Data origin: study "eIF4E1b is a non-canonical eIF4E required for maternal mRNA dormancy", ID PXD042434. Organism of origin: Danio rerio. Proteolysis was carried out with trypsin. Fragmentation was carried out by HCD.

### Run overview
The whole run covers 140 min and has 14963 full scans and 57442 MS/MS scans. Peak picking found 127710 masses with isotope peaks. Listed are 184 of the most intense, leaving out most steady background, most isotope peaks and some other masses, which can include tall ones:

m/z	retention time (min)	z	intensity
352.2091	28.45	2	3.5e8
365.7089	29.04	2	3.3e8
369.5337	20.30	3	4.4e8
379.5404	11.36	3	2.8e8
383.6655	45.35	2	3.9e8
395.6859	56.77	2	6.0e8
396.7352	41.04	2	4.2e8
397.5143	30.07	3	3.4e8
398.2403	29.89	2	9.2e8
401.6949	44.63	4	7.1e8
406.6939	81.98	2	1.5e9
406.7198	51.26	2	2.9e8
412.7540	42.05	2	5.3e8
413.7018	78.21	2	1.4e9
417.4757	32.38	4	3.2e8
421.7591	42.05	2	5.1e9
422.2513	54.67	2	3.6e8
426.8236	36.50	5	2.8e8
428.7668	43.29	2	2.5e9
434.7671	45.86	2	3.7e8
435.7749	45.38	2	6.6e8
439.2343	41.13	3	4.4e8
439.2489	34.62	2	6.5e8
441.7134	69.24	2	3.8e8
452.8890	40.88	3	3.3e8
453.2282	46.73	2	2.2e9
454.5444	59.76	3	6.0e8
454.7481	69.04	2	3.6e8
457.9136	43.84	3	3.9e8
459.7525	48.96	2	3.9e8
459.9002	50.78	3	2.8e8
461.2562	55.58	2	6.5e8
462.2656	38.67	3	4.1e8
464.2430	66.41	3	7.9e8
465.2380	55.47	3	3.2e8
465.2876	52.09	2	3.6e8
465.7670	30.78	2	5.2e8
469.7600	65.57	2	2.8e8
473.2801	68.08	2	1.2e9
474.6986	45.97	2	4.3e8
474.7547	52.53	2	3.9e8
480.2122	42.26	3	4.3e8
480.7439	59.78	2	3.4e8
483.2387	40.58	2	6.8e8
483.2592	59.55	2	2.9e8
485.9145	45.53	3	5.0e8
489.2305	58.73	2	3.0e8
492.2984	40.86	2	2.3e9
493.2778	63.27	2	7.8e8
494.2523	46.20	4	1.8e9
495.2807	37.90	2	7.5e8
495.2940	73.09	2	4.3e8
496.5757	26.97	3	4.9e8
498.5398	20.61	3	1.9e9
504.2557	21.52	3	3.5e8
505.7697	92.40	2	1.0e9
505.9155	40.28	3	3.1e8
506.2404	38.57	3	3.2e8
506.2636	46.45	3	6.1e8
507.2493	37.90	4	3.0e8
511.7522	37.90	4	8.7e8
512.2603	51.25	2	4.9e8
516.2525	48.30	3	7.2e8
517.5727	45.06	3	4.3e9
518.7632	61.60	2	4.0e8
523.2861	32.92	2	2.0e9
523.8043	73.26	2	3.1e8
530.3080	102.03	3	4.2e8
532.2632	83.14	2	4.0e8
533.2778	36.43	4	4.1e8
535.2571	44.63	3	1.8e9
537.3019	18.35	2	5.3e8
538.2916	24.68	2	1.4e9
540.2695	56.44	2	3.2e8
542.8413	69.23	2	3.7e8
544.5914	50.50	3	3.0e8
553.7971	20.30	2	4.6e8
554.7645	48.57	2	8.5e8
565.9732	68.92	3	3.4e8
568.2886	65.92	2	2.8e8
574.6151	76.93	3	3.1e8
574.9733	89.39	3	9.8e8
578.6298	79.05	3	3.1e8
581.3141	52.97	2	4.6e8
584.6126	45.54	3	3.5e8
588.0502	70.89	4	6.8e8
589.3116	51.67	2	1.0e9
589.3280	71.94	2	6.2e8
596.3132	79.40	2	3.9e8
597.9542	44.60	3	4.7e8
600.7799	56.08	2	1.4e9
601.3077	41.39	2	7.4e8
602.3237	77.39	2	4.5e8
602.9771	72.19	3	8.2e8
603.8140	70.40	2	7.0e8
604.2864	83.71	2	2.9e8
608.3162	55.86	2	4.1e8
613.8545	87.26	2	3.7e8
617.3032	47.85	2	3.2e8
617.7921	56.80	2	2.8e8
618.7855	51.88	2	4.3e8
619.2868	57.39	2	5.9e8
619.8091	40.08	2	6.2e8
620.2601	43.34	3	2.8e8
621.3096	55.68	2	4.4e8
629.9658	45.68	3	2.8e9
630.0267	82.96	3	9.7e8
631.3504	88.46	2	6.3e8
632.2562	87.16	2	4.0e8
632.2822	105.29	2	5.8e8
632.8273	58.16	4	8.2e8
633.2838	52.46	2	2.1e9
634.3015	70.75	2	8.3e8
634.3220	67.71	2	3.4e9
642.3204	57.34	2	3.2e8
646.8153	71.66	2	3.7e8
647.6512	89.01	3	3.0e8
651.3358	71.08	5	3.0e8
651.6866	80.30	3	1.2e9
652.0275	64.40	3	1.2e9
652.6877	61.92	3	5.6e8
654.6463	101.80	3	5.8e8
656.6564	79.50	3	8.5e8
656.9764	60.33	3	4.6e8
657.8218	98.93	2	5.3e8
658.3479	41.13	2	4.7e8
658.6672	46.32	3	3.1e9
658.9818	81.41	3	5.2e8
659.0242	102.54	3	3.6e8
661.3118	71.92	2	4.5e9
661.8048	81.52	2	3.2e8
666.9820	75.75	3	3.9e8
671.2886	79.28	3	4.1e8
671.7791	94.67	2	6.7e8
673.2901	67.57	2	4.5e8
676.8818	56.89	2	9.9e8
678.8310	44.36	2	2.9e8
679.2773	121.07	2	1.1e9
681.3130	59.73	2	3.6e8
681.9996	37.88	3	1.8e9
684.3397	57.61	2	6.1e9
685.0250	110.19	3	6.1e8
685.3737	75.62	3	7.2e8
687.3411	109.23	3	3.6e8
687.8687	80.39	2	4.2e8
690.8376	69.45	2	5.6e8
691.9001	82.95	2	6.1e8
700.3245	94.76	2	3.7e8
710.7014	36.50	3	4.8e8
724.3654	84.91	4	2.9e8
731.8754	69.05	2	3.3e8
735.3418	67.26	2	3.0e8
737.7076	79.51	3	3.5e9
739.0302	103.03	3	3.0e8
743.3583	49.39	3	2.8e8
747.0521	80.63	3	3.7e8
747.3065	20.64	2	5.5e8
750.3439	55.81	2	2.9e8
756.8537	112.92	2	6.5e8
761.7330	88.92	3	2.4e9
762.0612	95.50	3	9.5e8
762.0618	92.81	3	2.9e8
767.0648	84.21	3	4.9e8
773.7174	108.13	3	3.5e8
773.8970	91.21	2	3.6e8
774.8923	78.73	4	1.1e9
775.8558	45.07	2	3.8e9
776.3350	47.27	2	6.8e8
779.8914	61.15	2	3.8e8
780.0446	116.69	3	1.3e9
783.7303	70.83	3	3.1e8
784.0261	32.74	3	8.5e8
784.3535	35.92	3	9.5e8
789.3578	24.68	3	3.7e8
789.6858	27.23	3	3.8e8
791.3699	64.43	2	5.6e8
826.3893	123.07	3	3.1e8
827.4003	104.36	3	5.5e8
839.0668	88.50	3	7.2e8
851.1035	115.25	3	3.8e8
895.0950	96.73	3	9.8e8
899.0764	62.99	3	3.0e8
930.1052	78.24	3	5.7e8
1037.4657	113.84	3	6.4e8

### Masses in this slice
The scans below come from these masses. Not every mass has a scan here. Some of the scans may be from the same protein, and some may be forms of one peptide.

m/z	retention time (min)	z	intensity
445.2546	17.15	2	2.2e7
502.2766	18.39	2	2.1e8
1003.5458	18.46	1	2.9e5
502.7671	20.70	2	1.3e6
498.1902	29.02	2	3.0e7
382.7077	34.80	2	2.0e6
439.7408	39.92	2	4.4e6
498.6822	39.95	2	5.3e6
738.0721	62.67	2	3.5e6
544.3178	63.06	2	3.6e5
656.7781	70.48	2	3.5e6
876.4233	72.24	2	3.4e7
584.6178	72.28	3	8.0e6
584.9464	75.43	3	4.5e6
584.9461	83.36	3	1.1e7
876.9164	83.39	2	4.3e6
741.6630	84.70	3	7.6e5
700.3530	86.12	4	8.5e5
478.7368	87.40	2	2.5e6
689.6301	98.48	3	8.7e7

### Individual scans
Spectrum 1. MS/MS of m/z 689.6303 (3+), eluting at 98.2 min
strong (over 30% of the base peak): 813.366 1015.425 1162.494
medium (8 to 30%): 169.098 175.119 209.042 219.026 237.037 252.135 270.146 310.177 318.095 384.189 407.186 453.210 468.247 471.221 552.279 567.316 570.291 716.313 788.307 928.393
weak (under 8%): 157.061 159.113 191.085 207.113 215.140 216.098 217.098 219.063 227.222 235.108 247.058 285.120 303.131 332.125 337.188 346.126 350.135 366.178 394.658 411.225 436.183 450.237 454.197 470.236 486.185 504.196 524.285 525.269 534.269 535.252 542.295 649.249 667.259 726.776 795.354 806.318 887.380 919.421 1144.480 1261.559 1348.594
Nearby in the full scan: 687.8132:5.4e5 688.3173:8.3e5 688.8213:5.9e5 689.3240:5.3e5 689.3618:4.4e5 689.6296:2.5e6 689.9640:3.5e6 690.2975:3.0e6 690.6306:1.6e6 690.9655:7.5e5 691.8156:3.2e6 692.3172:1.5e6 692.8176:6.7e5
Peptide: C[+45.9877]SVPATNSVFSDPC[+45.9877]VGTYK
How sure: 90%
Assignments: 169.098 [int. PA], 207.113 [int. FS-CO], 209.042 [a2], 216.098 [int. TN], 217.098 [int. FS-H2O], 219.026 [b2-H2O], 219.063 [int. PC[+45.9877]-CO], 235.108 [int. FS], 237.037 [b2], 247.058 [int. PC[+45.9877]], 252.135 [int. PAT-H2O], 270.146 [int. PAT], 285.120 [int. TNS-H2O], 303.131 [int. TNS], 310.177 [y2], 318.095 [b3-H2O], 332.125 [int. FSD-H2O], 346.126 [int. PC[+45.9877]V], 350.135 [int. FSD], 384.189 [int. PATN], 407.186 [y7++], 411.225 [y3], 450.237 [y4-H2O], 468.247 [y4], 471.221 [int. PATNS], 486.185 [b5-H2O], 504.196 [b5], 567.316 [y5], 570.291 [int. PATNSV], 667.259 [int. PC[+45.9877]VGTY], 716.313 [y6], 788.307 [b8-H2O], 795.354 [y7-H2O], 806.318 [b8], 813.366 [y7], 887.380 [b9-H2O], 928.393 [y8], 1015.425 [y9], 1144.480 [y10-H2O], 1162.494 [y10], 1261.559 [y11], 1348.594 [y12]

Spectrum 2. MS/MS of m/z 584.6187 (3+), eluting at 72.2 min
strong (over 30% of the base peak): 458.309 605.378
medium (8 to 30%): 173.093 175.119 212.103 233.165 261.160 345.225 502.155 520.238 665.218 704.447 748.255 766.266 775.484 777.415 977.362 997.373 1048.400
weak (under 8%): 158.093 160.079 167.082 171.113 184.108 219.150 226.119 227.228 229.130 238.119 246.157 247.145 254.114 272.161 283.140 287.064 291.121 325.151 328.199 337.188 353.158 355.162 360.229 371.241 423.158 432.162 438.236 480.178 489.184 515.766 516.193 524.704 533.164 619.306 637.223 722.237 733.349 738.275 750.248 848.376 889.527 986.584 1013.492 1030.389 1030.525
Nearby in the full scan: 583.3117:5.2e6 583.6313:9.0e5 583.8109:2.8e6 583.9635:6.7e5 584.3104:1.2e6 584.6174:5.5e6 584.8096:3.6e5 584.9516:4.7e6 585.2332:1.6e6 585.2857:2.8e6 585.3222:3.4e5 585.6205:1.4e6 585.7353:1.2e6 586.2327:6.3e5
Peptide: NTHC[+45.9877]YTPNAVFIVAR
How sure: 90%
Assignments: 158.093 [y1-NH3], 171.113 [int. AV], 175.119 [y1], 184.108 [int. PN-CO], 212.103 [int. PN], 219.150 [int. VF-CO], 229.130 [y2-NH3], 233.165 [int. FI-CO], 246.157 [y2], 247.145 [int. VF], 261.160 [int. FI], 283.140 [int. PNA], 287.064 [int. HC[+45.9877]], 328.199 [y3-NH3], 345.225 [y3], 353.158 [b3], 360.229 [int. VFI], 423.158 [b7-H2O++], 432.162 [b7++], 458.309 [y4], 480.178 [b8-H2O++], 489.184 [b8++], 502.155 [b4], 516.193 [b9-NH3++], 524.704 [b9++], 605.378 [y5], 637.223 [a5], 665.218 [b5], 704.447 [y6], 738.275 [a6], 748.255 [b6-H2O], 766.266 [b6], 775.484 [y7], 889.527 [y8], 977.362 [b8], 986.584 [y9], 1030.389 [b9-H2O], 1048.400 [b9]

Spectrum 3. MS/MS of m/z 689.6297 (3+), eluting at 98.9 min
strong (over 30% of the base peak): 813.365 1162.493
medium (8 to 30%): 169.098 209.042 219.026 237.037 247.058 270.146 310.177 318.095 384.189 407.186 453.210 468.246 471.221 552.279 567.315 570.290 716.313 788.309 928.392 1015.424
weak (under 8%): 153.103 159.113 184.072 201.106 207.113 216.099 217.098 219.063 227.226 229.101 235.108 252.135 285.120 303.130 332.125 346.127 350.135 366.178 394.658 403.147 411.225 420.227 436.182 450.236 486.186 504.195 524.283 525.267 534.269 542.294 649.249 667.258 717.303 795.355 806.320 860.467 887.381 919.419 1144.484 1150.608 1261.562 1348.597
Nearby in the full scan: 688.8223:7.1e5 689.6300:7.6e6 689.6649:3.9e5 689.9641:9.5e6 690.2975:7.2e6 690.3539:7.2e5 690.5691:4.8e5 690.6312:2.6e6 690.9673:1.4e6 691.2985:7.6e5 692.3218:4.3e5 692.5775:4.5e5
The same precursor as scan 1. The peaks in common include scan 1's y6, y7, y7++, y8, y9, y10, y11 and y12.
Peptide: C[+45.9877]SVPATNSVFSDPC[+45.9877]VGTYK
How sure: 90%
Assignments: 169.098 [int. PA], 207.113 [int. FS-CO], 209.042 [a2], 216.099 [int. TN], 217.098 [int. FS-H2O], 219.026 [b2-H2O], 219.063 [int. PC[+45.9877]-CO], 235.108 [int. FS], 237.037 [b2], 247.058 [int. PC[+45.9877]], 252.135 [int. PAT-H2O], 270.146 [int. PAT], 285.120 [int. TNS-H2O], 303.130 [int. TNS], 310.177 [y2], 318.095 [b3-H2O], 332.125 [int. FSD-H2O], 346.127 [int. PC[+45.9877]V], 350.135 [int. FSD], 384.189 [int. PATN], 403.147 [int. PC[+45.9877]VG], 407.186 [y7++], 411.225 [y3], 450.236 [y4-H2O], 468.246 [y4], 471.221 [int. PATNS], 486.186 [b5-H2O], 504.195 [b5], 567.315 [y5], 570.290 [int. PATNSV], 667.258 [int. PC[+45.9877]VGTY], 716.313 [y6], 788.309 [b8-H2O], 795.355 [y7-H2O], 806.320 [b8], 813.365 [y7], 887.381 [b9-H2O], 928.392 [y8], 1015.424 [y9], 1144.484 [y10-H2O], 1162.493 [y10], 1261.562 [y11], 1348.597 [y12]

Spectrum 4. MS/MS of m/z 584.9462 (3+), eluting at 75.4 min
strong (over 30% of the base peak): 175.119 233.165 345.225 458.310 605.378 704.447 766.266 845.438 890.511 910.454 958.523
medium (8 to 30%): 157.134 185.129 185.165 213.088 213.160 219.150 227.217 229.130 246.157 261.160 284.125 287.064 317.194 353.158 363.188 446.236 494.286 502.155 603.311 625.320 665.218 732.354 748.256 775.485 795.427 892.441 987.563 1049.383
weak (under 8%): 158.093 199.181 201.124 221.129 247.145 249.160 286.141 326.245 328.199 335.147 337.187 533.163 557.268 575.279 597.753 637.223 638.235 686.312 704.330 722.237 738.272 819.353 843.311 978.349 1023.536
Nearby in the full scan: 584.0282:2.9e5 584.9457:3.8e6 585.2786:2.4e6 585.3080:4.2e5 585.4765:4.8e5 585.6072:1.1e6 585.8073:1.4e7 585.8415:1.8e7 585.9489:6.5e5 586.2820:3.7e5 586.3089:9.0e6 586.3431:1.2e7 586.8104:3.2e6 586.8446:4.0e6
Relative to scan 2, the neutral mass is about 0.98 Da heavier. Shared peaks include scan 2's b6, y1, y2, y3, y4, y5, y6 and y7. Shifted by that mass: that scan's b8 to 978.349, b9 to 1049.383, y8 to 890.511, y9 to 987.563.
Peptide: NTHC[+45.9877]YTPN[+0.9840]AVFIVAR
How sure: 90%
Assignments: 158.093 [y1-NH3], 175.119 [y1], 185.165 [int. IV-CO], 213.088 [int. PN[+0.9840]], 213.160 [int. IV], 219.150 [int. VF-CO], 229.130 [y2-NH3], 233.165 [int. FI-CO], 246.157 [y2], 247.145 [int. VF], 261.160 [int. FI], 284.125 [int. PN[+0.9840]A], 286.141 [int. N[+0.9840]AV], 287.064 [int. HC[+45.9877]], 328.199 [y3-NH3], 335.147 [b3-H2O], 345.225 [y3], 353.158 [b3], 458.310 [y4], 494.286 [y9++], 502.155 [b4], 605.378 [y5], 637.223 [a5], 665.218 [b5], 704.447 [y6], 738.272 [a6], 748.256 [b6-H2O], 766.266 [b6], 775.485 [y7], 890.511 [y8], 978.349 [b8], 987.563 [y9], 1049.383 [b9]

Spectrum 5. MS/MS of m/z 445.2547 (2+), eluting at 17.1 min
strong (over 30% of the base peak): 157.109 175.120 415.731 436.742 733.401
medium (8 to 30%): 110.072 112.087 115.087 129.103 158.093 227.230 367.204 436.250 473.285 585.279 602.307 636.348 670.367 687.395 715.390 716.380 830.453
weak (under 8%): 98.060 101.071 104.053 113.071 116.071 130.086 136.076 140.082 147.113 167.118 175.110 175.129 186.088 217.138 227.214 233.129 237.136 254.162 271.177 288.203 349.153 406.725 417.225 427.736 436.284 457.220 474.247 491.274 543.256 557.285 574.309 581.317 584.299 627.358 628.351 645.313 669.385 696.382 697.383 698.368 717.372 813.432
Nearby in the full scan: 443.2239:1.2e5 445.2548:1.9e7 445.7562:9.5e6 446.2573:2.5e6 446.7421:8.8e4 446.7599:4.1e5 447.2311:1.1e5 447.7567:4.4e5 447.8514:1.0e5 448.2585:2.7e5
Peptide: RPYGQLR
How sure: 99%
Assignments: 101.071 [Q immonium], 112.087 [R-NH3 immonium], 136.076 [Y immonium], 157.109 [y1-H2O], 158.093 [y1-NH3], 175.120 [y1], 186.088 [int. GQ], 237.136 [b2-NH3], 254.162 [b2], 271.177 [y2-NH3], 288.203 [y2], 349.153 [int. YGQ], 367.204 [y6++], 417.225 [b3], 436.250 [p-H2O++], 436.742 [p-NH3++], 457.220 [b4-NH3], 473.285 [y4], 474.247 [b4], 574.309 [a5], 584.299 [b5-H2O], 585.279 [b5-NH3], 602.307 [b5], 636.348 [y5], 687.395 [a6], 697.383 [b6-H2O], 698.368 [b6-NH3], 715.390 [b6], 716.380 [y6-NH3], 733.401 [y6]

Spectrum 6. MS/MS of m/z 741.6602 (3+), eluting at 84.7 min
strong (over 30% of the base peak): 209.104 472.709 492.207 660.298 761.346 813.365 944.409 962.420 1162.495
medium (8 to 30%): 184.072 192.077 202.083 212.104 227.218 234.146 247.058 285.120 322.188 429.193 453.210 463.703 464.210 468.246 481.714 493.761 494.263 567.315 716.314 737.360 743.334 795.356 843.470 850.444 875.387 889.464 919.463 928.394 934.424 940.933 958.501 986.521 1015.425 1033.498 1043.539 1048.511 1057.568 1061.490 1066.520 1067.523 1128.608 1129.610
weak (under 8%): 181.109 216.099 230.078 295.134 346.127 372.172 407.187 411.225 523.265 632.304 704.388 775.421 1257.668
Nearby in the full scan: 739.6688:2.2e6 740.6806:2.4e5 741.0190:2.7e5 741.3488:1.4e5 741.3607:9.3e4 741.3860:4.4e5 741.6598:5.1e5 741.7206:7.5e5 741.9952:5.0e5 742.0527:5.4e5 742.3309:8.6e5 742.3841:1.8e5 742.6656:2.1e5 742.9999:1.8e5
Relative to scan 1, the neutral mass is about 156.09 Da heavier. Shared peaks include scan 1's y4, y5, y6, y7, y7++, y8, y9 and y10. Shifted by that mass: that scan's b5 to 660.298 (b6 here), b8 to 962.420 (b9 here).
Peptide: RC[+45.9877]SVPATNSVFSDPC[+45.9877]VGTYK
How sure: 90%
Assignments: 184.072 [int. NS-H2O], 202.083 [int. NS], 216.099 [int. TN], 247.058 [int. PC[+45.9877]], 295.134 [b5++], 346.127 [int. PC[+45.9877]V], 372.172 [b7-H2O++], 407.187 [y7++], 411.225 [y3], 429.193 [b8-H2O++], 464.210 [a4], 468.246 [y4], 472.709 [b9-H2O++], 481.714 [b9++], 492.207 [b4], 567.315 [y5], 632.304 [a6], 660.298 [b6], 716.314 [y6], 743.334 [b7-H2O], 761.346 [b7], 795.356 [y7-H2O], 813.365 [y7], 875.387 [b8], 928.394 [y8], 934.424 [a9], 944.409 [b9-H2O], 962.420 [b9], 1015.425 [y9], 1033.498 [a10], 1061.490 [b10], 1162.495 [y10]
Likely co-fragmented peptide: AHIVFNFHQAVDGIQEQLR (3+, m/z 741.39): 209.104 [b2], 322.188 [b3], 843.470 [y7], 958.501 [y8], 1057.568 [y9], 1128.608 [y10]

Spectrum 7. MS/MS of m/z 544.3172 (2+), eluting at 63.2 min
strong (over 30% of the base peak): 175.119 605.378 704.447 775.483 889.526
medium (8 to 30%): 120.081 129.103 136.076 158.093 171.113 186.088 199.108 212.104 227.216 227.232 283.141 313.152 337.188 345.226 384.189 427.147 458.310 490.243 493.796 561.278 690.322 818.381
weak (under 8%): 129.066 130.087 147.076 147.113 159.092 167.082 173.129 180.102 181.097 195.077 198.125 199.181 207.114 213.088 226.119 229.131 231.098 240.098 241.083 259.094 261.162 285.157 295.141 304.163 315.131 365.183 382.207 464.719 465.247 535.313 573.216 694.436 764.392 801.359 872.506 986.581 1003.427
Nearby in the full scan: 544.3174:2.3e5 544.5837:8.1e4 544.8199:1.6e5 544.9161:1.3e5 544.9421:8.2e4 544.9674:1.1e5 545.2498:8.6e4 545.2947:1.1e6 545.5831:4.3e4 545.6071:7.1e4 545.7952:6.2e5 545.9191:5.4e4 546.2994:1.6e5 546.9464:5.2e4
Against scan 2, the neutral mass is about 664.21 Da lighter. Recurring here: scan 2's y1, y3, y4, y5, y6, y7, y8 and y9. Moved by the same mass: that scan's b8 to 313.152 (b3 here), b9 to 384.189 (b4 here).
Peptide: TPNAVFIVAR
How sure: 99%
Assignments: 120.081 [F immonium], 158.093 [y1-NH3], 171.113 [a2], 175.119 [y1], 181.097 [b2-H2O], 186.088 [int. NA], 199.108 [b2], 212.104 [int. PN], 229.131 [y2-NH3], 261.162 [int. FI], 283.141 [int. PNA], 285.157 [a3], 295.141 [b3-H2O], 313.152 [b3], 345.226 [y3], 382.207 [int. PNAV], 384.189 [b4], 458.310 [y4], 465.247 [b5-H2O], 493.796 [y9++], 535.313 [p-H2O++], 605.378 [y5], 704.447 [y6], 775.483 [y7], 872.506 [y8-NH3], 889.526 [y8], 986.581 [y9]

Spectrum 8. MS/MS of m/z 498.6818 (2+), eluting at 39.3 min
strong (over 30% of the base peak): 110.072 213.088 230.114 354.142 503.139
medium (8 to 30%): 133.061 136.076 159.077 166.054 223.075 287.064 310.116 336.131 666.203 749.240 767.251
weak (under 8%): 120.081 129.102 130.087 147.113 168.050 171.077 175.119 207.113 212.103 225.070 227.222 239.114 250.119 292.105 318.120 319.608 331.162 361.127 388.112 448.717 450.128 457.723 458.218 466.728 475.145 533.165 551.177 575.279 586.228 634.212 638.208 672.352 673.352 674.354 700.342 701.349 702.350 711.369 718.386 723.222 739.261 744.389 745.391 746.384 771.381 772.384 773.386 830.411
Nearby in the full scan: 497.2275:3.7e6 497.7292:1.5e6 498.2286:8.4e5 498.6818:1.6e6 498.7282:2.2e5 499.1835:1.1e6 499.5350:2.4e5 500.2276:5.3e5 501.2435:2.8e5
Peptide: DTHC[+45.9877]YTPN
How sure: 80%
Close rivals: anything else (prob. 20%)
Assignments: 110.072 [H immonium], 133.061 [y1], 136.076 [Y immonium], 212.103 [y2-H2O], 213.088 [y2-NH3], 230.114 [y2], 239.114 [int. TH], 287.064 [int. HC[+45.9877]], 331.162 [y3], 336.131 [b3-H2O], 354.142 [b3], 388.112 [int. THC[+45.9877]], 450.128 [int. HC[+45.9877]Y], 475.145 [a4], 503.139 [b4], 551.177 [int. THC[+45.9877]Y], 638.208 [a5], 666.203 [b5], 739.261 [a6], 749.240 [b6-H2O], 767.251 [b6]

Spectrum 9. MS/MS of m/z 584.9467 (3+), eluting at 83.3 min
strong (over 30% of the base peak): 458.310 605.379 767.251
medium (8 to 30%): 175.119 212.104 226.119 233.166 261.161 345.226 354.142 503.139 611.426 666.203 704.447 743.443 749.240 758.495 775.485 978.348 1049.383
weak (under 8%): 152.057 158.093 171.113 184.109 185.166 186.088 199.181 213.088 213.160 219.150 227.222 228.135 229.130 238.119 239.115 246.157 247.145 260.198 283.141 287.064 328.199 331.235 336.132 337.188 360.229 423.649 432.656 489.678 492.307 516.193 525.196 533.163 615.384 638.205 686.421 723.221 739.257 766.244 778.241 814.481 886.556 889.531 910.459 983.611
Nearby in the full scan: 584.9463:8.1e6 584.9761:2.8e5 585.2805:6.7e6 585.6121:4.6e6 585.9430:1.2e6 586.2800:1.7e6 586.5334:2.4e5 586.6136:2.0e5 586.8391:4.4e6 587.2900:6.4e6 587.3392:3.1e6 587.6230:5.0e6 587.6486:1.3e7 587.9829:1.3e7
Same precursor as scan 4, but 8 min later. A modification may sit on another residue here, which would move the fragments between the two sites. The peaks in common include that scan's b9, y1, y2, y3, y4, y5, y6 and y7.
Peptide: N[+0.9840]THC[+45.9877]YTPNAVFIVAR
How sure: 90%
Assignments: 158.093 [y1-NH3], 171.113 [int. AV], 175.119 [y1], 184.109 [int. PN-CO], 185.166 [int. IV-CO], 186.088 [int. NA], 212.104 [int. PN], 213.160 [int. IV], 219.150 [int. VF-CO], 229.130 [y2-NH3], 233.166 [int. FI-CO], 239.115 [int. TH], 246.157 [y2], 247.145 [int. VF], 261.161 [int. FI], 283.141 [int. PNA], 287.064 [int. HC[+45.9877]], 328.199 [y3-NH3], 336.132 [b3-H2O], 345.226 [y3], 354.142 [b3], 360.229 [int. VFI], 423.649 [b7-H2O++], 432.656 [b7++], 458.310 [y4], 489.678 [b8++], 503.139 [b4], 516.193 [b9-H2O++], 525.196 [b9++], 605.379 [y5], 638.205 [a5], 666.203 [b5], 704.447 [y6], 739.257 [a6], 749.240 [b6-H2O], 767.251 [b6], 775.485 [y7], 889.531 [y8], 978.348 [b8], 1049.383 [b9]

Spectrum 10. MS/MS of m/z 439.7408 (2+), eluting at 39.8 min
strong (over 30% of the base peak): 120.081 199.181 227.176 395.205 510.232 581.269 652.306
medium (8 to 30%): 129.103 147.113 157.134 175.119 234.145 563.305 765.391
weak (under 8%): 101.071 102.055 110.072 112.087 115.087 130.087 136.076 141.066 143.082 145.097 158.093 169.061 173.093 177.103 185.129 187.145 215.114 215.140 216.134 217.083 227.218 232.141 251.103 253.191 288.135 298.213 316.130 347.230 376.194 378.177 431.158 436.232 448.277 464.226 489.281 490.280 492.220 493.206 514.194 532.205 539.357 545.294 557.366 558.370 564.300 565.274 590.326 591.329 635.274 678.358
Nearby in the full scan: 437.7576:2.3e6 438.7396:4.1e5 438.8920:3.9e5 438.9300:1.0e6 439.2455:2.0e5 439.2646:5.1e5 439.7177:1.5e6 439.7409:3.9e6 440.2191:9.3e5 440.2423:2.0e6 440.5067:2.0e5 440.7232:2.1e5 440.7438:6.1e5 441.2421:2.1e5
Peptide: ILAAN[Deamidated]YGR
How sure: 90%
Close rivals: IIAAN[Deamidated]YGR (prob. 5%)
The sequence fits with Ile and with Leu.
Assignments for the leading candidate: 112.087 [R-NH3 immonium], 115.087 [int. AA-CO], 136.076 [Y immonium], 143.082 [int. AA], 157.134 [int. LA-CO], 158.093 [y1-NH3], 175.119 [y1], 185.129 [int. LA], 199.181 [a2], 215.114 [y2-NH3], 227.176 [b2], 232.141 [y2], 298.213 [b3], 378.177 [y3-NH3], 395.205 [y3], 492.220 [y4-H2O], 493.206 [y4-NH3], 510.232 [y4], 581.269 [y5], 635.274 [y6-NH3], 652.306 [y6], 765.391 [y7]

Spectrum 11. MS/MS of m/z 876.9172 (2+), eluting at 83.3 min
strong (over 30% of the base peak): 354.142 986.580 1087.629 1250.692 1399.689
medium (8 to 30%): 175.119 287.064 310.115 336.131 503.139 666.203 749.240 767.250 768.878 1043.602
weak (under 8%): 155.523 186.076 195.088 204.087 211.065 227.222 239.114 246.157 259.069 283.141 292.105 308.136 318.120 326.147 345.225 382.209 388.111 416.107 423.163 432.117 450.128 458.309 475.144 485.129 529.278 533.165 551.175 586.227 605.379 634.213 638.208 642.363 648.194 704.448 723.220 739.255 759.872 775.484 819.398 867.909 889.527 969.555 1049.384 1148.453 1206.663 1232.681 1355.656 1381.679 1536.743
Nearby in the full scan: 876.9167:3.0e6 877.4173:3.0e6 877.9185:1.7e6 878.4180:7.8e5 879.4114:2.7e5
The same neutral mass as scan 9, in a different charge state and at about the same time. Recurring here: scan 9's y1, y2, y3, y4, y5, y6, y7 and y8.
Peptide: N[+0.9840]THC[+45.9877]YTPNAVFIVAR
How sure: 90%
Assignments: 175.119 [y1], 239.114 [int. TH], 246.157 [y2], 259.069 [int. HC[+45.9877]-CO], 283.141 [int. PNA], 287.064 [int. HC[+45.9877]], 326.147 [a3], 336.131 [b3-H2O], 345.225 [y3], 354.142 [b3], 382.209 [int. PNAV], 388.111 [int. THC[+45.9877]], 450.128 [int. HC[+45.9877]Y], 458.309 [y4], 475.144 [a4], 485.129 [b4-H2O], 503.139 [b4], 529.278 [int. PNAVF], 551.175 [int. THC[+45.9877]Y], 605.379 [y5], 638.208 [a5], 642.363 [int. PNAVFI], 648.194 [b5-H2O], 666.203 [b5], 704.448 [y6], 739.255 [a6], 749.240 [b6-H2O], 759.872 [y13-H2O++], 767.250 [b6], 768.878 [y13++], 775.484 [y7], 819.398 [y14++], 867.909 [p-H2O++], 889.527 [y8], 969.555 [y9-NH3], 986.580 [y9], 1049.384 [b9], 1087.629 [y10], 1148.453 [b10], 1232.681 [y11-H2O], 1250.692 [y11], 1381.679 [y12-H2O], 1399.689 [y12], 1536.743 [y13]

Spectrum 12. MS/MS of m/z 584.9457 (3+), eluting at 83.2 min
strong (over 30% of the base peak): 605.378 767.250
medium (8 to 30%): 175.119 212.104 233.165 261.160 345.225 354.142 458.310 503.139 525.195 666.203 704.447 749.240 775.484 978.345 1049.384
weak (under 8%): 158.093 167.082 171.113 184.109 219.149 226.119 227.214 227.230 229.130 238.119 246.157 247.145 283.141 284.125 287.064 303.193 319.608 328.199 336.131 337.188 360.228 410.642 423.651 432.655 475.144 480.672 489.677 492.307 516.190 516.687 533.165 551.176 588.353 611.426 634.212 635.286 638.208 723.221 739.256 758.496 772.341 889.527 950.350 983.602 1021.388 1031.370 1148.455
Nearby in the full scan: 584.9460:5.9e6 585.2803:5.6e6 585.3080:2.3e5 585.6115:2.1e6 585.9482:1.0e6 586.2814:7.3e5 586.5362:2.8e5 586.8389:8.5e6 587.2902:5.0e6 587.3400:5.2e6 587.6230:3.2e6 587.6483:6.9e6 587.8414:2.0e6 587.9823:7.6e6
Same precursor as scan 4, but 8 min later. A modification may sit on another residue here, which would move the fragments between the two sites. The peaks in common include scan 4's b9, y1, y2, y3, y4, y5, y6 and y7.
Peptide: N[+0.9840]THC[+45.9877]YTPNAVFIVAR
How sure: 90%
Assignments: 158.093 [y1-NH3], 171.113 [int. AV], 175.119 [y1], 184.109 [int. PN-CO], 212.104 [int. PN], 219.149 [int. VF-CO], 229.130 [y2-NH3], 233.165 [int. FI-CO], 246.157 [y2], 247.145 [int. VF], 261.160 [int. FI], 283.141 [int. PNA], 287.064 [int. HC[+45.9877]], 303.193 [y5++], 328.199 [y3-NH3], 336.131 [b3-H2O], 345.225 [y3], 354.142 [b3], 360.228 [int. VFI], 423.651 [b7-H2O++], 432.655 [b7++], 458.310 [y4], 475.144 [a4], 480.672 [b8-H2O++], 489.677 [b8++], 503.139 [b4], 516.190 [b9-H2O++], 516.687 [b9-NH3++], 525.195 [b9++], 551.176 [int. THC[+45.9877]Y], 588.353 [y5-NH3], 605.378 [y5], 638.208 [a5], 666.203 [b5], 704.447 [y6], 739.256 [a6], 749.240 [b6-H2O], 767.250 [b6], 775.484 [y7], 889.527 [y8], 950.350 [a8], 978.345 [b8], 1021.388 [a9], 1031.370 [b9-H2O], 1049.384 [b9], 1148.455 [b10]

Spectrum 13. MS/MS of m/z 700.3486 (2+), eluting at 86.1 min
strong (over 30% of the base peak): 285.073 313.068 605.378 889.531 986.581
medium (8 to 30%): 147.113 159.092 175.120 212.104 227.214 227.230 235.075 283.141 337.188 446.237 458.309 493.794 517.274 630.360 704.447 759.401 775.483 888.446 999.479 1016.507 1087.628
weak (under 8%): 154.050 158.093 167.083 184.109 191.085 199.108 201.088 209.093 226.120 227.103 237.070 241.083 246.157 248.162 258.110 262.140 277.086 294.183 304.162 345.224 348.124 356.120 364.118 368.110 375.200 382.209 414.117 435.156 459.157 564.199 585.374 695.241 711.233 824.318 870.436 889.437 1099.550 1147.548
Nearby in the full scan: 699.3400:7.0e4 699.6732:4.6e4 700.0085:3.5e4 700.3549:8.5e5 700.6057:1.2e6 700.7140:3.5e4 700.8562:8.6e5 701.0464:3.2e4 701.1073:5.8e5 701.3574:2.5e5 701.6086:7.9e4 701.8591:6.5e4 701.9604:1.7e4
Relative to scan 2, this peptide measures about 352.15 Da lighter. The peaks in common include scan 2's y2, y3, y4, y5, y6, y7, y8 and y9. Moved by the same mass: that scan's b5 to 313.068 (b2 here), b6 to 414.117 (b3 here).
Peptide: C[+45.9877]YTPNAVFIVAR
How sure: 90%
Assignments: 158.093 [y1-NH3], 175.120 [y1], 184.109 [int. PN-CO], 199.108 [int. TP], 212.104 [int. PN], 246.157 [y2], 283.141 [int. PNA], 285.073 [a2], 313.068 [b2], 345.224 [y3], 382.209 [int. PNAV], 414.117 [b3], 458.309 [y4], 493.794 [y9++], 605.378 [y5], 704.447 [y6], 775.483 [y7], 889.531 [y8], 986.581 [y9], 1087.628 [y10]

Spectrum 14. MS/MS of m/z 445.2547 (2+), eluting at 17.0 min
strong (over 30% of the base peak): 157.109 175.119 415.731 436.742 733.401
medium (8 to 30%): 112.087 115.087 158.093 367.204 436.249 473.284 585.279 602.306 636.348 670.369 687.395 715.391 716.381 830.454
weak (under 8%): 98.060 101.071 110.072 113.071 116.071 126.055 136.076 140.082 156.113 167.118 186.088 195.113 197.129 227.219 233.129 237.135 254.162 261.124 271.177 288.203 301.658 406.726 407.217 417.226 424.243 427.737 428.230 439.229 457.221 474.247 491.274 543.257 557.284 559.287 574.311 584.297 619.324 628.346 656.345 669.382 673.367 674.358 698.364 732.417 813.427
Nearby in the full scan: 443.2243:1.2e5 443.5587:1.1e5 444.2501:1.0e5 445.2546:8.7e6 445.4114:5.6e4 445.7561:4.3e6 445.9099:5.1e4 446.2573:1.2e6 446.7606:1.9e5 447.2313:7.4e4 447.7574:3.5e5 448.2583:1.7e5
Same precursor as scan 5 and at about the same time. Shared peaks include that scan's b5, b6, y1, y2, y4, y5, y6 and y6++.
Peptide: RPYGQLR
How sure: 99%
Assignments: 101.071 [Q immonium], 112.087 [R-NH3 immonium], 136.076 [Y immonium], 157.109 [y1-H2O], 158.093 [y1-NH3], 175.119 [y1], 186.088 [int. GQ], 233.129 [int. PY-CO], 237.135 [b2-NH3], 254.162 [b2], 261.124 [int. PY], 271.177 [y2-NH3], 288.203 [y2], 301.658 [b5++], 367.204 [y6++], 417.226 [b3], 436.249 [p-H2O++], 436.742 [p-NH3++], 457.221 [b4-NH3], 473.284 [y4], 474.247 [b4], 559.287 [int. PYGQL], 574.311 [a5], 584.297 [b5-H2O], 585.279 [b5-NH3], 602.306 [b5], 619.324 [y5-NH3], 636.348 [y5], 687.395 [a6], 698.364 [b6-NH3], 715.391 [b6], 716.381 [y6-NH3], 733.401 [y6]

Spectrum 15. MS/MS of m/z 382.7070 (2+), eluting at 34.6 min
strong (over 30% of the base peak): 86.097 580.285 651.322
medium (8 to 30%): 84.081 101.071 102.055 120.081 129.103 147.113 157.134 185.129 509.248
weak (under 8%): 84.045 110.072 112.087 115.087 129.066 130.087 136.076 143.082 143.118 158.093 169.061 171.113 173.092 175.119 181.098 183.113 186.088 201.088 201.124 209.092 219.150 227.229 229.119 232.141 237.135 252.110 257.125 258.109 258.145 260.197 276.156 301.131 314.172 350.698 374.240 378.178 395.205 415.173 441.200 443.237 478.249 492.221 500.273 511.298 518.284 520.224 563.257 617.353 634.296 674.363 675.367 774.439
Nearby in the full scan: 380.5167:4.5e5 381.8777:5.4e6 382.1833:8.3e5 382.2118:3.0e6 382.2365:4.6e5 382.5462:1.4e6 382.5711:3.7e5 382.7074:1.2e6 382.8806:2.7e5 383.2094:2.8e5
Against scan 10, this peptide measures about 114.07 Da lighter. Shared peaks include scan 10's y1, y2 and y3. Shifted by that mass: that scan's y7 to 651.322 (y6 here).
Peptide: LAANYGR
How sure: 90%
Close rivals: IAANYGR (prob. 5%)
The sequence fits with Ile and with Leu.
Assignments for the leading candidate: 86.097 [L/I immonium], 112.087 [R-NH3 immonium], 115.087 [int. AA-CO], 136.076 [Y immonium], 143.082 [int. AA], 157.134 [a2], 158.093 [y1-NH3], 175.119 [y1], 185.129 [b2], 186.088 [int. AN], 232.141 [y2], 257.125 [int. AAN], 378.178 [y3-NH3], 395.205 [y3], 492.221 [y4-NH3], 509.248 [y4], 563.257 [y5-NH3], 580.285 [y5], 634.296 [y6-NH3], 651.322 [y6]

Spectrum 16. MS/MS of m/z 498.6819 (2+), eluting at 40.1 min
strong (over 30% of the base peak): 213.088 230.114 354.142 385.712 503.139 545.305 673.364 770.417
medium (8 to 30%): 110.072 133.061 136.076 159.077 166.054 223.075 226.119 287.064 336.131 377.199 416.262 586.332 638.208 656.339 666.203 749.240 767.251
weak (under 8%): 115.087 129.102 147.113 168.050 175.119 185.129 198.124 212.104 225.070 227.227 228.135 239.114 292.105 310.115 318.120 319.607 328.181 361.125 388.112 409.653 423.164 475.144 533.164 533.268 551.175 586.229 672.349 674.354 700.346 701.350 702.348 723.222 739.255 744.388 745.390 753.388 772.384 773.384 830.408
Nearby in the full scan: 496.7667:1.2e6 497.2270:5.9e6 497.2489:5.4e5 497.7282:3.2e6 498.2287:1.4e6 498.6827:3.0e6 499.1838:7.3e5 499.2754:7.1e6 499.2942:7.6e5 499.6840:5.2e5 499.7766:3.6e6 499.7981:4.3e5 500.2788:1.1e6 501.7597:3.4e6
Peptide: DTHC[+45.9877]YTPN
How sure: 85%
Close rivals: anything else (prob. 15%)
Assignments: 110.072 [H immonium], 133.061 [y1], 136.076 [Y immonium], 212.104 [y2-H2O], 213.088 [y2-NH3], 230.114 [y2], 336.131 [b3-H2O], 354.142 [b3], 388.112 [int. THC[+45.9877]], 475.144 [a4], 503.139 [b4], 551.175 [int. THC[+45.9877]Y], 638.208 [a5], 666.203 [b5], 739.255 [a6], 749.240 [b6-H2O], 767.251 [b6]

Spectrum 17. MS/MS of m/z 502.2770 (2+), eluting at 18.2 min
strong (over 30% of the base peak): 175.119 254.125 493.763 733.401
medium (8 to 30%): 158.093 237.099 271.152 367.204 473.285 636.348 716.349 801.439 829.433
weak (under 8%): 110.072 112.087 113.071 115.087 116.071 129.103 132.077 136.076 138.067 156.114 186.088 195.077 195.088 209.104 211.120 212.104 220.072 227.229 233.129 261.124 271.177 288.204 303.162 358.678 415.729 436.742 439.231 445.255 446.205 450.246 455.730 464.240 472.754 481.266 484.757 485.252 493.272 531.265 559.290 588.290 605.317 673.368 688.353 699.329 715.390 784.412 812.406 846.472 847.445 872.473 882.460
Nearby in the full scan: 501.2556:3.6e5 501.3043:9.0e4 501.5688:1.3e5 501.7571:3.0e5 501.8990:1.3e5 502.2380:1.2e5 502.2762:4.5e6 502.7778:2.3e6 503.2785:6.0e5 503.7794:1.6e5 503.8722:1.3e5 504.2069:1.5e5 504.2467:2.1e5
Relative to scan 5, the neutral mass is about 114.04 Da heavier. Shared peaks include scan 5's y1, y2, y4, y5, y6 and y6++. Moved by the same mass: that scan's b3 to 531.265 (b4 here), b4 to 588.290 (b5 here), b5 to 716.349 (b6 here), b6 to 829.433 (b7 here).
Peptide: NRPYGQLR
How sure: 99%
Assignments: 112.087 [R-NH3 immonium], 136.076 [Y immonium], 158.093 [y1-NH3], 175.119 [y1], 186.088 [int. GQ], 233.129 [int. PY-CO], 254.125 [b2-NH3], 261.124 [int. PY], 271.152 [b2], 271.177 [y2-NH3], 288.204 [y2], 358.678 [b6++], 367.204 [y6++], 436.742 [y7-NH3++], 445.255 [y7++], 446.205 [int. PYGQ], 473.285 [y4], 493.272 [p-H2O++], 493.763 [p-NH3++], 531.265 [b4], 559.290 [int. PYGQL], 588.290 [b5], 636.348 [y5], 688.353 [a6], 699.329 [b6-NH3], 716.349 [b6], 733.401 [y6], 801.439 [a7], 812.406 [b7-NH3], 829.433 [b7], 872.473 [y7-NH3]

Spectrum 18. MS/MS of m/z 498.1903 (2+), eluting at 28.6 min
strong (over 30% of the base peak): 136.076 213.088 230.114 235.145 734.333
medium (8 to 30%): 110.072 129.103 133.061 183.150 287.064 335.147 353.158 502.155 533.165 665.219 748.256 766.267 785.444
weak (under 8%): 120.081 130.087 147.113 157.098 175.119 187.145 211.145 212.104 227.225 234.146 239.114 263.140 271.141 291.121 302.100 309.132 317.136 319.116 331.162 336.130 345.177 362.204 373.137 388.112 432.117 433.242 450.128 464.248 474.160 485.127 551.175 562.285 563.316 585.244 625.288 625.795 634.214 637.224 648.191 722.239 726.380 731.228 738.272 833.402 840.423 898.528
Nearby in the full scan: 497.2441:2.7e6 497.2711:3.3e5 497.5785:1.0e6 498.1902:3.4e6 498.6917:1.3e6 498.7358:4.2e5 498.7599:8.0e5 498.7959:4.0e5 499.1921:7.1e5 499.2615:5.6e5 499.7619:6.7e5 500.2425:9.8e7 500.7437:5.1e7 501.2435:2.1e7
Relative to scan 2, the neutral mass is about 756.47 Da lighter. Shared peaks include that scan's b3, b4, b5 and b6. Moved by the same mass: scan 2's y8 to 133.061 (y1 here), y9 to 230.114 (y2 here).
Peptide: NTHC[+45.9877]YTPN
How sure: 85%
Close rivals: anything else (prob. 15%)
Assignments: 110.072 [H immonium], 133.061 [y1], 136.076 [Y immonium], 212.104 [y2-H2O], 213.088 [y2-NH3], 230.114 [y2], 239.114 [int. TH], 287.064 [int. HC[+45.9877]], 331.162 [y3], 335.147 [b3-H2O], 336.130 [b3-NH3], 353.158 [b3], 388.112 [int. THC[+45.9877]], 450.128 [int. HC[+45.9877]Y], 474.160 [a4], 485.127 [b4-NH3], 502.155 [b4], 551.175 [int. THC[+45.9877]Y], 637.224 [a5], 648.191 [b5-NH3], 665.219 [b5], 738.272 [a6], 748.256 [b6-H2O], 766.267 [b6]

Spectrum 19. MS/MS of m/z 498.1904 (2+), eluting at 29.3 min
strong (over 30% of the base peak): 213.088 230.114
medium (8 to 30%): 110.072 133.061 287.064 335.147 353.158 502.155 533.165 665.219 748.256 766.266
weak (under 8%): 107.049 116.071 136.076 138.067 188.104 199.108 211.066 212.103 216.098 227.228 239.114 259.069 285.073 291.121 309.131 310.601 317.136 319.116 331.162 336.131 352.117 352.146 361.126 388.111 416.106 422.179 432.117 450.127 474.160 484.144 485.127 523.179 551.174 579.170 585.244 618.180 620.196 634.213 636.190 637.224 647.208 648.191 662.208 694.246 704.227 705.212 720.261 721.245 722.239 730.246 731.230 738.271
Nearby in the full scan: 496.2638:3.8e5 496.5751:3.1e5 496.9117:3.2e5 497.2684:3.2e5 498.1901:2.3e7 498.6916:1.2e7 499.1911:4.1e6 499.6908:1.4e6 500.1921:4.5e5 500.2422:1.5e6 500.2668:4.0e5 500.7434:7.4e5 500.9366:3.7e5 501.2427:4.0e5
The same precursor as scan 18. Recurring here: that scan's b3, b4, b5, b6, y1, y2 and y3.
Peptide: NTHC[+45.9877]YTPN
How sure: 90%
Assignments: 110.072 [H immonium], 133.061 [y1], 136.076 [Y immonium], 188.104 [a2], 199.108 [int. TP], 212.103 [y2-H2O], 213.088 [y2-NH3], 216.098 [b2], 230.114 [y2], 239.114 [int. TH], 259.069 [int. HC[+45.9877]-CO], 287.064 [int. HC[+45.9877]], 331.162 [y3], 335.147 [b3-H2O], 336.131 [b3-NH3], 353.158 [b3], 388.111 [int. THC[+45.9877]], 450.127 [int. HC[+45.9877]Y], 474.160 [a4], 484.144 [b4-H2O], 485.127 [b4-NH3], 502.155 [b4], 551.174 [int. THC[+45.9877]Y], 637.224 [a5], 647.208 [b5-H2O], 648.191 [b5-NH3], 665.219 [b5], 738.271 [a6], 748.256 [b6-H2O], 766.266 [b6]

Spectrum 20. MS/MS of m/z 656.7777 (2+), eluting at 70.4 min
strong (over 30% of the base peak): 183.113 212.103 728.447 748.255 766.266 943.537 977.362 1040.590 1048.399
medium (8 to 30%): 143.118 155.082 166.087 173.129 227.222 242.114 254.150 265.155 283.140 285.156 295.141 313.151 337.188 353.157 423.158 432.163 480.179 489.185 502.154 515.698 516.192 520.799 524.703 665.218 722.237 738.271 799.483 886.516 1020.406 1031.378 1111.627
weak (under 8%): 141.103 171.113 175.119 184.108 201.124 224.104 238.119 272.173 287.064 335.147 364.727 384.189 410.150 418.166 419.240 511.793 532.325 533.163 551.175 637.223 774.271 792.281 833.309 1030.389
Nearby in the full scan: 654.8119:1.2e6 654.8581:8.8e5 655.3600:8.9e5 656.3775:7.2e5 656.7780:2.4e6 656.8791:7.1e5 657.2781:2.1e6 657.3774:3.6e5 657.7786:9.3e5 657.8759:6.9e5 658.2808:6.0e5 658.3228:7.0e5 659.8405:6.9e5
Relative to scan 19, this peptide measures about 317.17 Da heavier. Recurring here: that scan's b3, b4, b5 and b6.
Peptide: NTHC[+45.9877]YTPNAVF
How sure: 90%
Assignments: 143.118 [int. AV-CO], 166.087 [y1], 171.113 [int. AV], 184.108 [int. PN-CO], 212.103 [int. PN], 265.155 [y2], 283.140 [int. PNA], 285.156 [int. NAV], 287.064 [int. HC[+45.9877]], 295.141 [int. TPN-H2O], 313.151 [int. TPN], 335.147 [b3-H2O], 353.157 [b3], 384.189 [int. TPNA], 423.158 [b7-H2O++], 432.163 [b7++], 480.179 [b8-H2O++], 489.185 [b8++], 502.154 [b4], 515.698 [b9-H2O++], 516.192 [b9-NH3++], 524.703 [b9++], 551.175 [int. THC[+45.9877]Y], 637.223 [a5], 665.218 [b5], 738.271 [a6], 748.255 [b6-H2O], 766.266 [b6], 977.362 [b8], 1020.406 [a9], 1030.389 [b9-H2O], 1031.378 [b9-NH3], 1048.399 [b9]

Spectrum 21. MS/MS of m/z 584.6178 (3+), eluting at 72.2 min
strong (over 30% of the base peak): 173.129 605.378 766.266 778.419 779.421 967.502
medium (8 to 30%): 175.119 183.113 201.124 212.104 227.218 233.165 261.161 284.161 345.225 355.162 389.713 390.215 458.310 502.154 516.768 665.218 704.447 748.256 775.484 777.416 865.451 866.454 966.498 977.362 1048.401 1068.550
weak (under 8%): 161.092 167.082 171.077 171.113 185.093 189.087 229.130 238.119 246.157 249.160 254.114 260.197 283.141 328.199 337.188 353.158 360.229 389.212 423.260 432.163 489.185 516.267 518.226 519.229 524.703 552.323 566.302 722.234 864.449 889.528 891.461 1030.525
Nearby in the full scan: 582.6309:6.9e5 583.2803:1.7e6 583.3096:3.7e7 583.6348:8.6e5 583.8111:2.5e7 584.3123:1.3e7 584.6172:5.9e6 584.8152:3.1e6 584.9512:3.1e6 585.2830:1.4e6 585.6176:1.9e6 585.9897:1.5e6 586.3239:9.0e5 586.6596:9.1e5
The same precursor as scan 2 and at about the same time. Shared peaks include that scan's y1, y2, y3, y4, y5, y6, y7 and y8.
Peptide: NTHC[+45.9877]YTPNAVFIVAR
How sure: 90%
Assignments: 175.119 [y1], 229.130 [y2-NH3], 246.157 [y2], 283.141 [int. PNA], 328.199 [y3-NH3], 345.225 [y3], 353.158 [b3], 360.229 [int. VFI], 432.163 [b7++], 458.310 [y4], 489.185 [b8++], 502.154 [b4], 524.703 [b9++], 605.378 [y5], 665.218 [b5], 704.447 [y6], 748.256 [b6-H2O], 766.266 [b6], 775.484 [y7], 889.528 [y8], 977.362 [b8], 1048.401 [b9]

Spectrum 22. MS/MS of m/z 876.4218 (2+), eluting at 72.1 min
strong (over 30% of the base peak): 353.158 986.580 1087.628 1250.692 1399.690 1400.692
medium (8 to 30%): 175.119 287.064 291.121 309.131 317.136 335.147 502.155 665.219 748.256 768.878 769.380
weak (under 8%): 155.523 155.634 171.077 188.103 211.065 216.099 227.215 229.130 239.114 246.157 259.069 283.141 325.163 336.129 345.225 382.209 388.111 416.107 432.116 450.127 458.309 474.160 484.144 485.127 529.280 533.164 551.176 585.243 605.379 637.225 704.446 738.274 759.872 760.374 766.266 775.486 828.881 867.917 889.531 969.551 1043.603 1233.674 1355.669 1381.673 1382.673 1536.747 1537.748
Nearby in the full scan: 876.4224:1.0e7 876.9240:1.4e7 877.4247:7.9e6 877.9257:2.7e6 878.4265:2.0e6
The same neutral mass as scan 21, in a different charge state and at about the same time. Shared peaks include that scan's y1, y2, y3, y4, y5, y6, y7 and y8.
Peptide: NTHC[+45.9877]YTPNAVFIVAR
How sure: 90%
Assignments: 175.119 [y1], 188.103 [a2], 216.099 [b2], 229.130 [y2-NH3], 239.114 [int. TH], 246.157 [y2], 259.069 [int. HC[+45.9877]-CO], 283.141 [int. PNA], 287.064 [int. HC[+45.9877]], 325.163 [a3], 335.147 [b3-H2O], 336.129 [b3-NH3], 345.225 [y3], 353.158 [b3], 382.209 [int. PNAV], 388.111 [int. THC[+45.9877]], 450.127 [int. HC[+45.9877]Y], 458.309 [y4], 474.160 [a4], 484.144 [b4-H2O], 485.127 [b4-NH3], 502.155 [b4], 529.280 [int. PNAVF], 551.176 [int. THC[+45.9877]Y], 605.379 [y5], 637.225 [a5], 665.219 [b5], 704.446 [y6], 738.274 [a6], 748.256 [b6-H2O], 759.872 [y13-H2O++], 760.374 [y13-H2O++ isotope], 766.266 [b6], 768.878 [y13++], 769.380 [y13++ isotope], 775.486 [y7], 867.917 [p-NH3++], 889.531 [y8], 969.551 [y9-NH3], 986.580 [y9], 1087.628 [y10], 1233.674 [y11-NH3], 1250.692 [y11], 1381.673 [y12-H2O], 1382.673 [y12-NH3], 1399.690 [y12], 1400.692 [y12 isotope], 1536.747 [y13], 1537.748 [y13 isotope]

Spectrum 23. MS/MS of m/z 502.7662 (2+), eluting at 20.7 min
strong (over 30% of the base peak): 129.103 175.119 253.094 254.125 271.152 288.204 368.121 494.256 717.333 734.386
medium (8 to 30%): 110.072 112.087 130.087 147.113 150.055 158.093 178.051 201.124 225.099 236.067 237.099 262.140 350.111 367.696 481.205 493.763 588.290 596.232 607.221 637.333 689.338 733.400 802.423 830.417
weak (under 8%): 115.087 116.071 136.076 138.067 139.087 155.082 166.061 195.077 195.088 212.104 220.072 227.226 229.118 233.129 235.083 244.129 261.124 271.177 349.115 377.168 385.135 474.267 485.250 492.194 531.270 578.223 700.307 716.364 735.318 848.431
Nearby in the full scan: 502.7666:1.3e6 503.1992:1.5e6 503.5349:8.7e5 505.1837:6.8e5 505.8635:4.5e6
Compared with scan 17, the neutral mass is about 0.98 Da heavier. The peaks in common include scan 17's b2, b4, b5, y1 and y2. Moved by the same mass: scan 17's b6 to 717.333, b7 to 830.417, y4 to 474.267, y5 to 637.333, y6 to 734.386.
Peptide: NRPYGQ[Deamidated]LR
How sure: 99%
Assignments: 112.087 [R-NH3 immonium], 136.076 [Y immonium], 158.093 [y1-NH3], 175.119 [y1], 233.129 [int. PY-CO], 254.125 [b2-NH3], 261.124 [int. PY], 271.152 [b2], 271.177 [y2-NH3], 288.204 [y2], 367.696 [y6++], 474.267 [y4], 493.763 [p-H2O++], 494.256 [p-NH3++], 531.270 [b4], 588.290 [b5], 637.333 [y5], 689.338 [a6], 700.307 [b6-NH3], 717.333 [b6], 734.386 [y6], 802.423 [a7], 830.417 [b7]

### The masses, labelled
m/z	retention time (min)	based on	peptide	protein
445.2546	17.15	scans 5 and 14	RPYGQLR	si:dkeyp-98a7.7
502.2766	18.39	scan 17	NRPYGQLR	si:dkeyp-98a7.7
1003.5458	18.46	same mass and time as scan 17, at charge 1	NRPYGQLR	si:dkeyp-98a7.7
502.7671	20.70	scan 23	NRPYGQ[Deamidated]LR	si:dkeyp-98a7.7
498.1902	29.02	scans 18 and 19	NTHC[+45.9877]YTPN	si:dkeyp-98a7.7
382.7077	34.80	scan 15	LAANYGR	si:dkeyp-98a7.7
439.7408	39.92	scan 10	ILAAN[Deamidated]YGR	si:dkeyp-98a7.7
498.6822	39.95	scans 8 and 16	DTHC[+45.9877]YTPN	si:dkeyp-98a7.7 (or a close relative)
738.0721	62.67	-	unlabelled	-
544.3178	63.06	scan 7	TPNAVFIVAR	si:dkeyp-98a7.7
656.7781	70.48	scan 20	NTHC[+45.9877]YTPNAVF	si:dkeyp-98a7.7
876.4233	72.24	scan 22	NTHC[+45.9877]YTPNAVFIVAR	si:dkeyp-98a7.7
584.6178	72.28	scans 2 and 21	NTHC[+45.9877]YTPNAVFIVAR	si:dkeyp-98a7.7
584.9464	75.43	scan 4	NTHC[+45.9877]YTPN[+0.9840]AVFIVAR	si:dkeyp-98a7.7
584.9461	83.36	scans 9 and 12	N[+0.9840]THC[+45.9877]YTPNAVFIVAR	si:dkeyp-98a7.7
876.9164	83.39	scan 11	N[+0.9840]THC[+45.9877]YTPNAVFIVAR	si:dkeyp-98a7.7
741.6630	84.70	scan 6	RC[+45.9877]SVPATNSVFSDPC[+45.9877]VGTYK	si:dkeyp-98a7.7
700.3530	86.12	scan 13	C[+45.9877]YTPNAVFIVAR	si:dkeyp-98a7.7
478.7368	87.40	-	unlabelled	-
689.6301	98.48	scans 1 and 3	C[+45.9877]SVPATNSVFSDPC[+45.9877]VGTYK	si:dkeyp-98a7.7

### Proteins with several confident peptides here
- Scans 1, 2, 3, 4, 5, 6, 7, 9, 10, 11, 12, 13, 14, 15, 16, 17, 18, 19, 20, 21, 22 and 23: 12 peptides of L-rhamnose-binding lectin ELEL-1-like (si:dkeyp-98a7.7, A0AC58IHW5). These scans cover residues 52-59, 67-89 and 96-115 of its 128 residues. 1 of the peptides could also come from a close relative. Scan 8 may belong here too.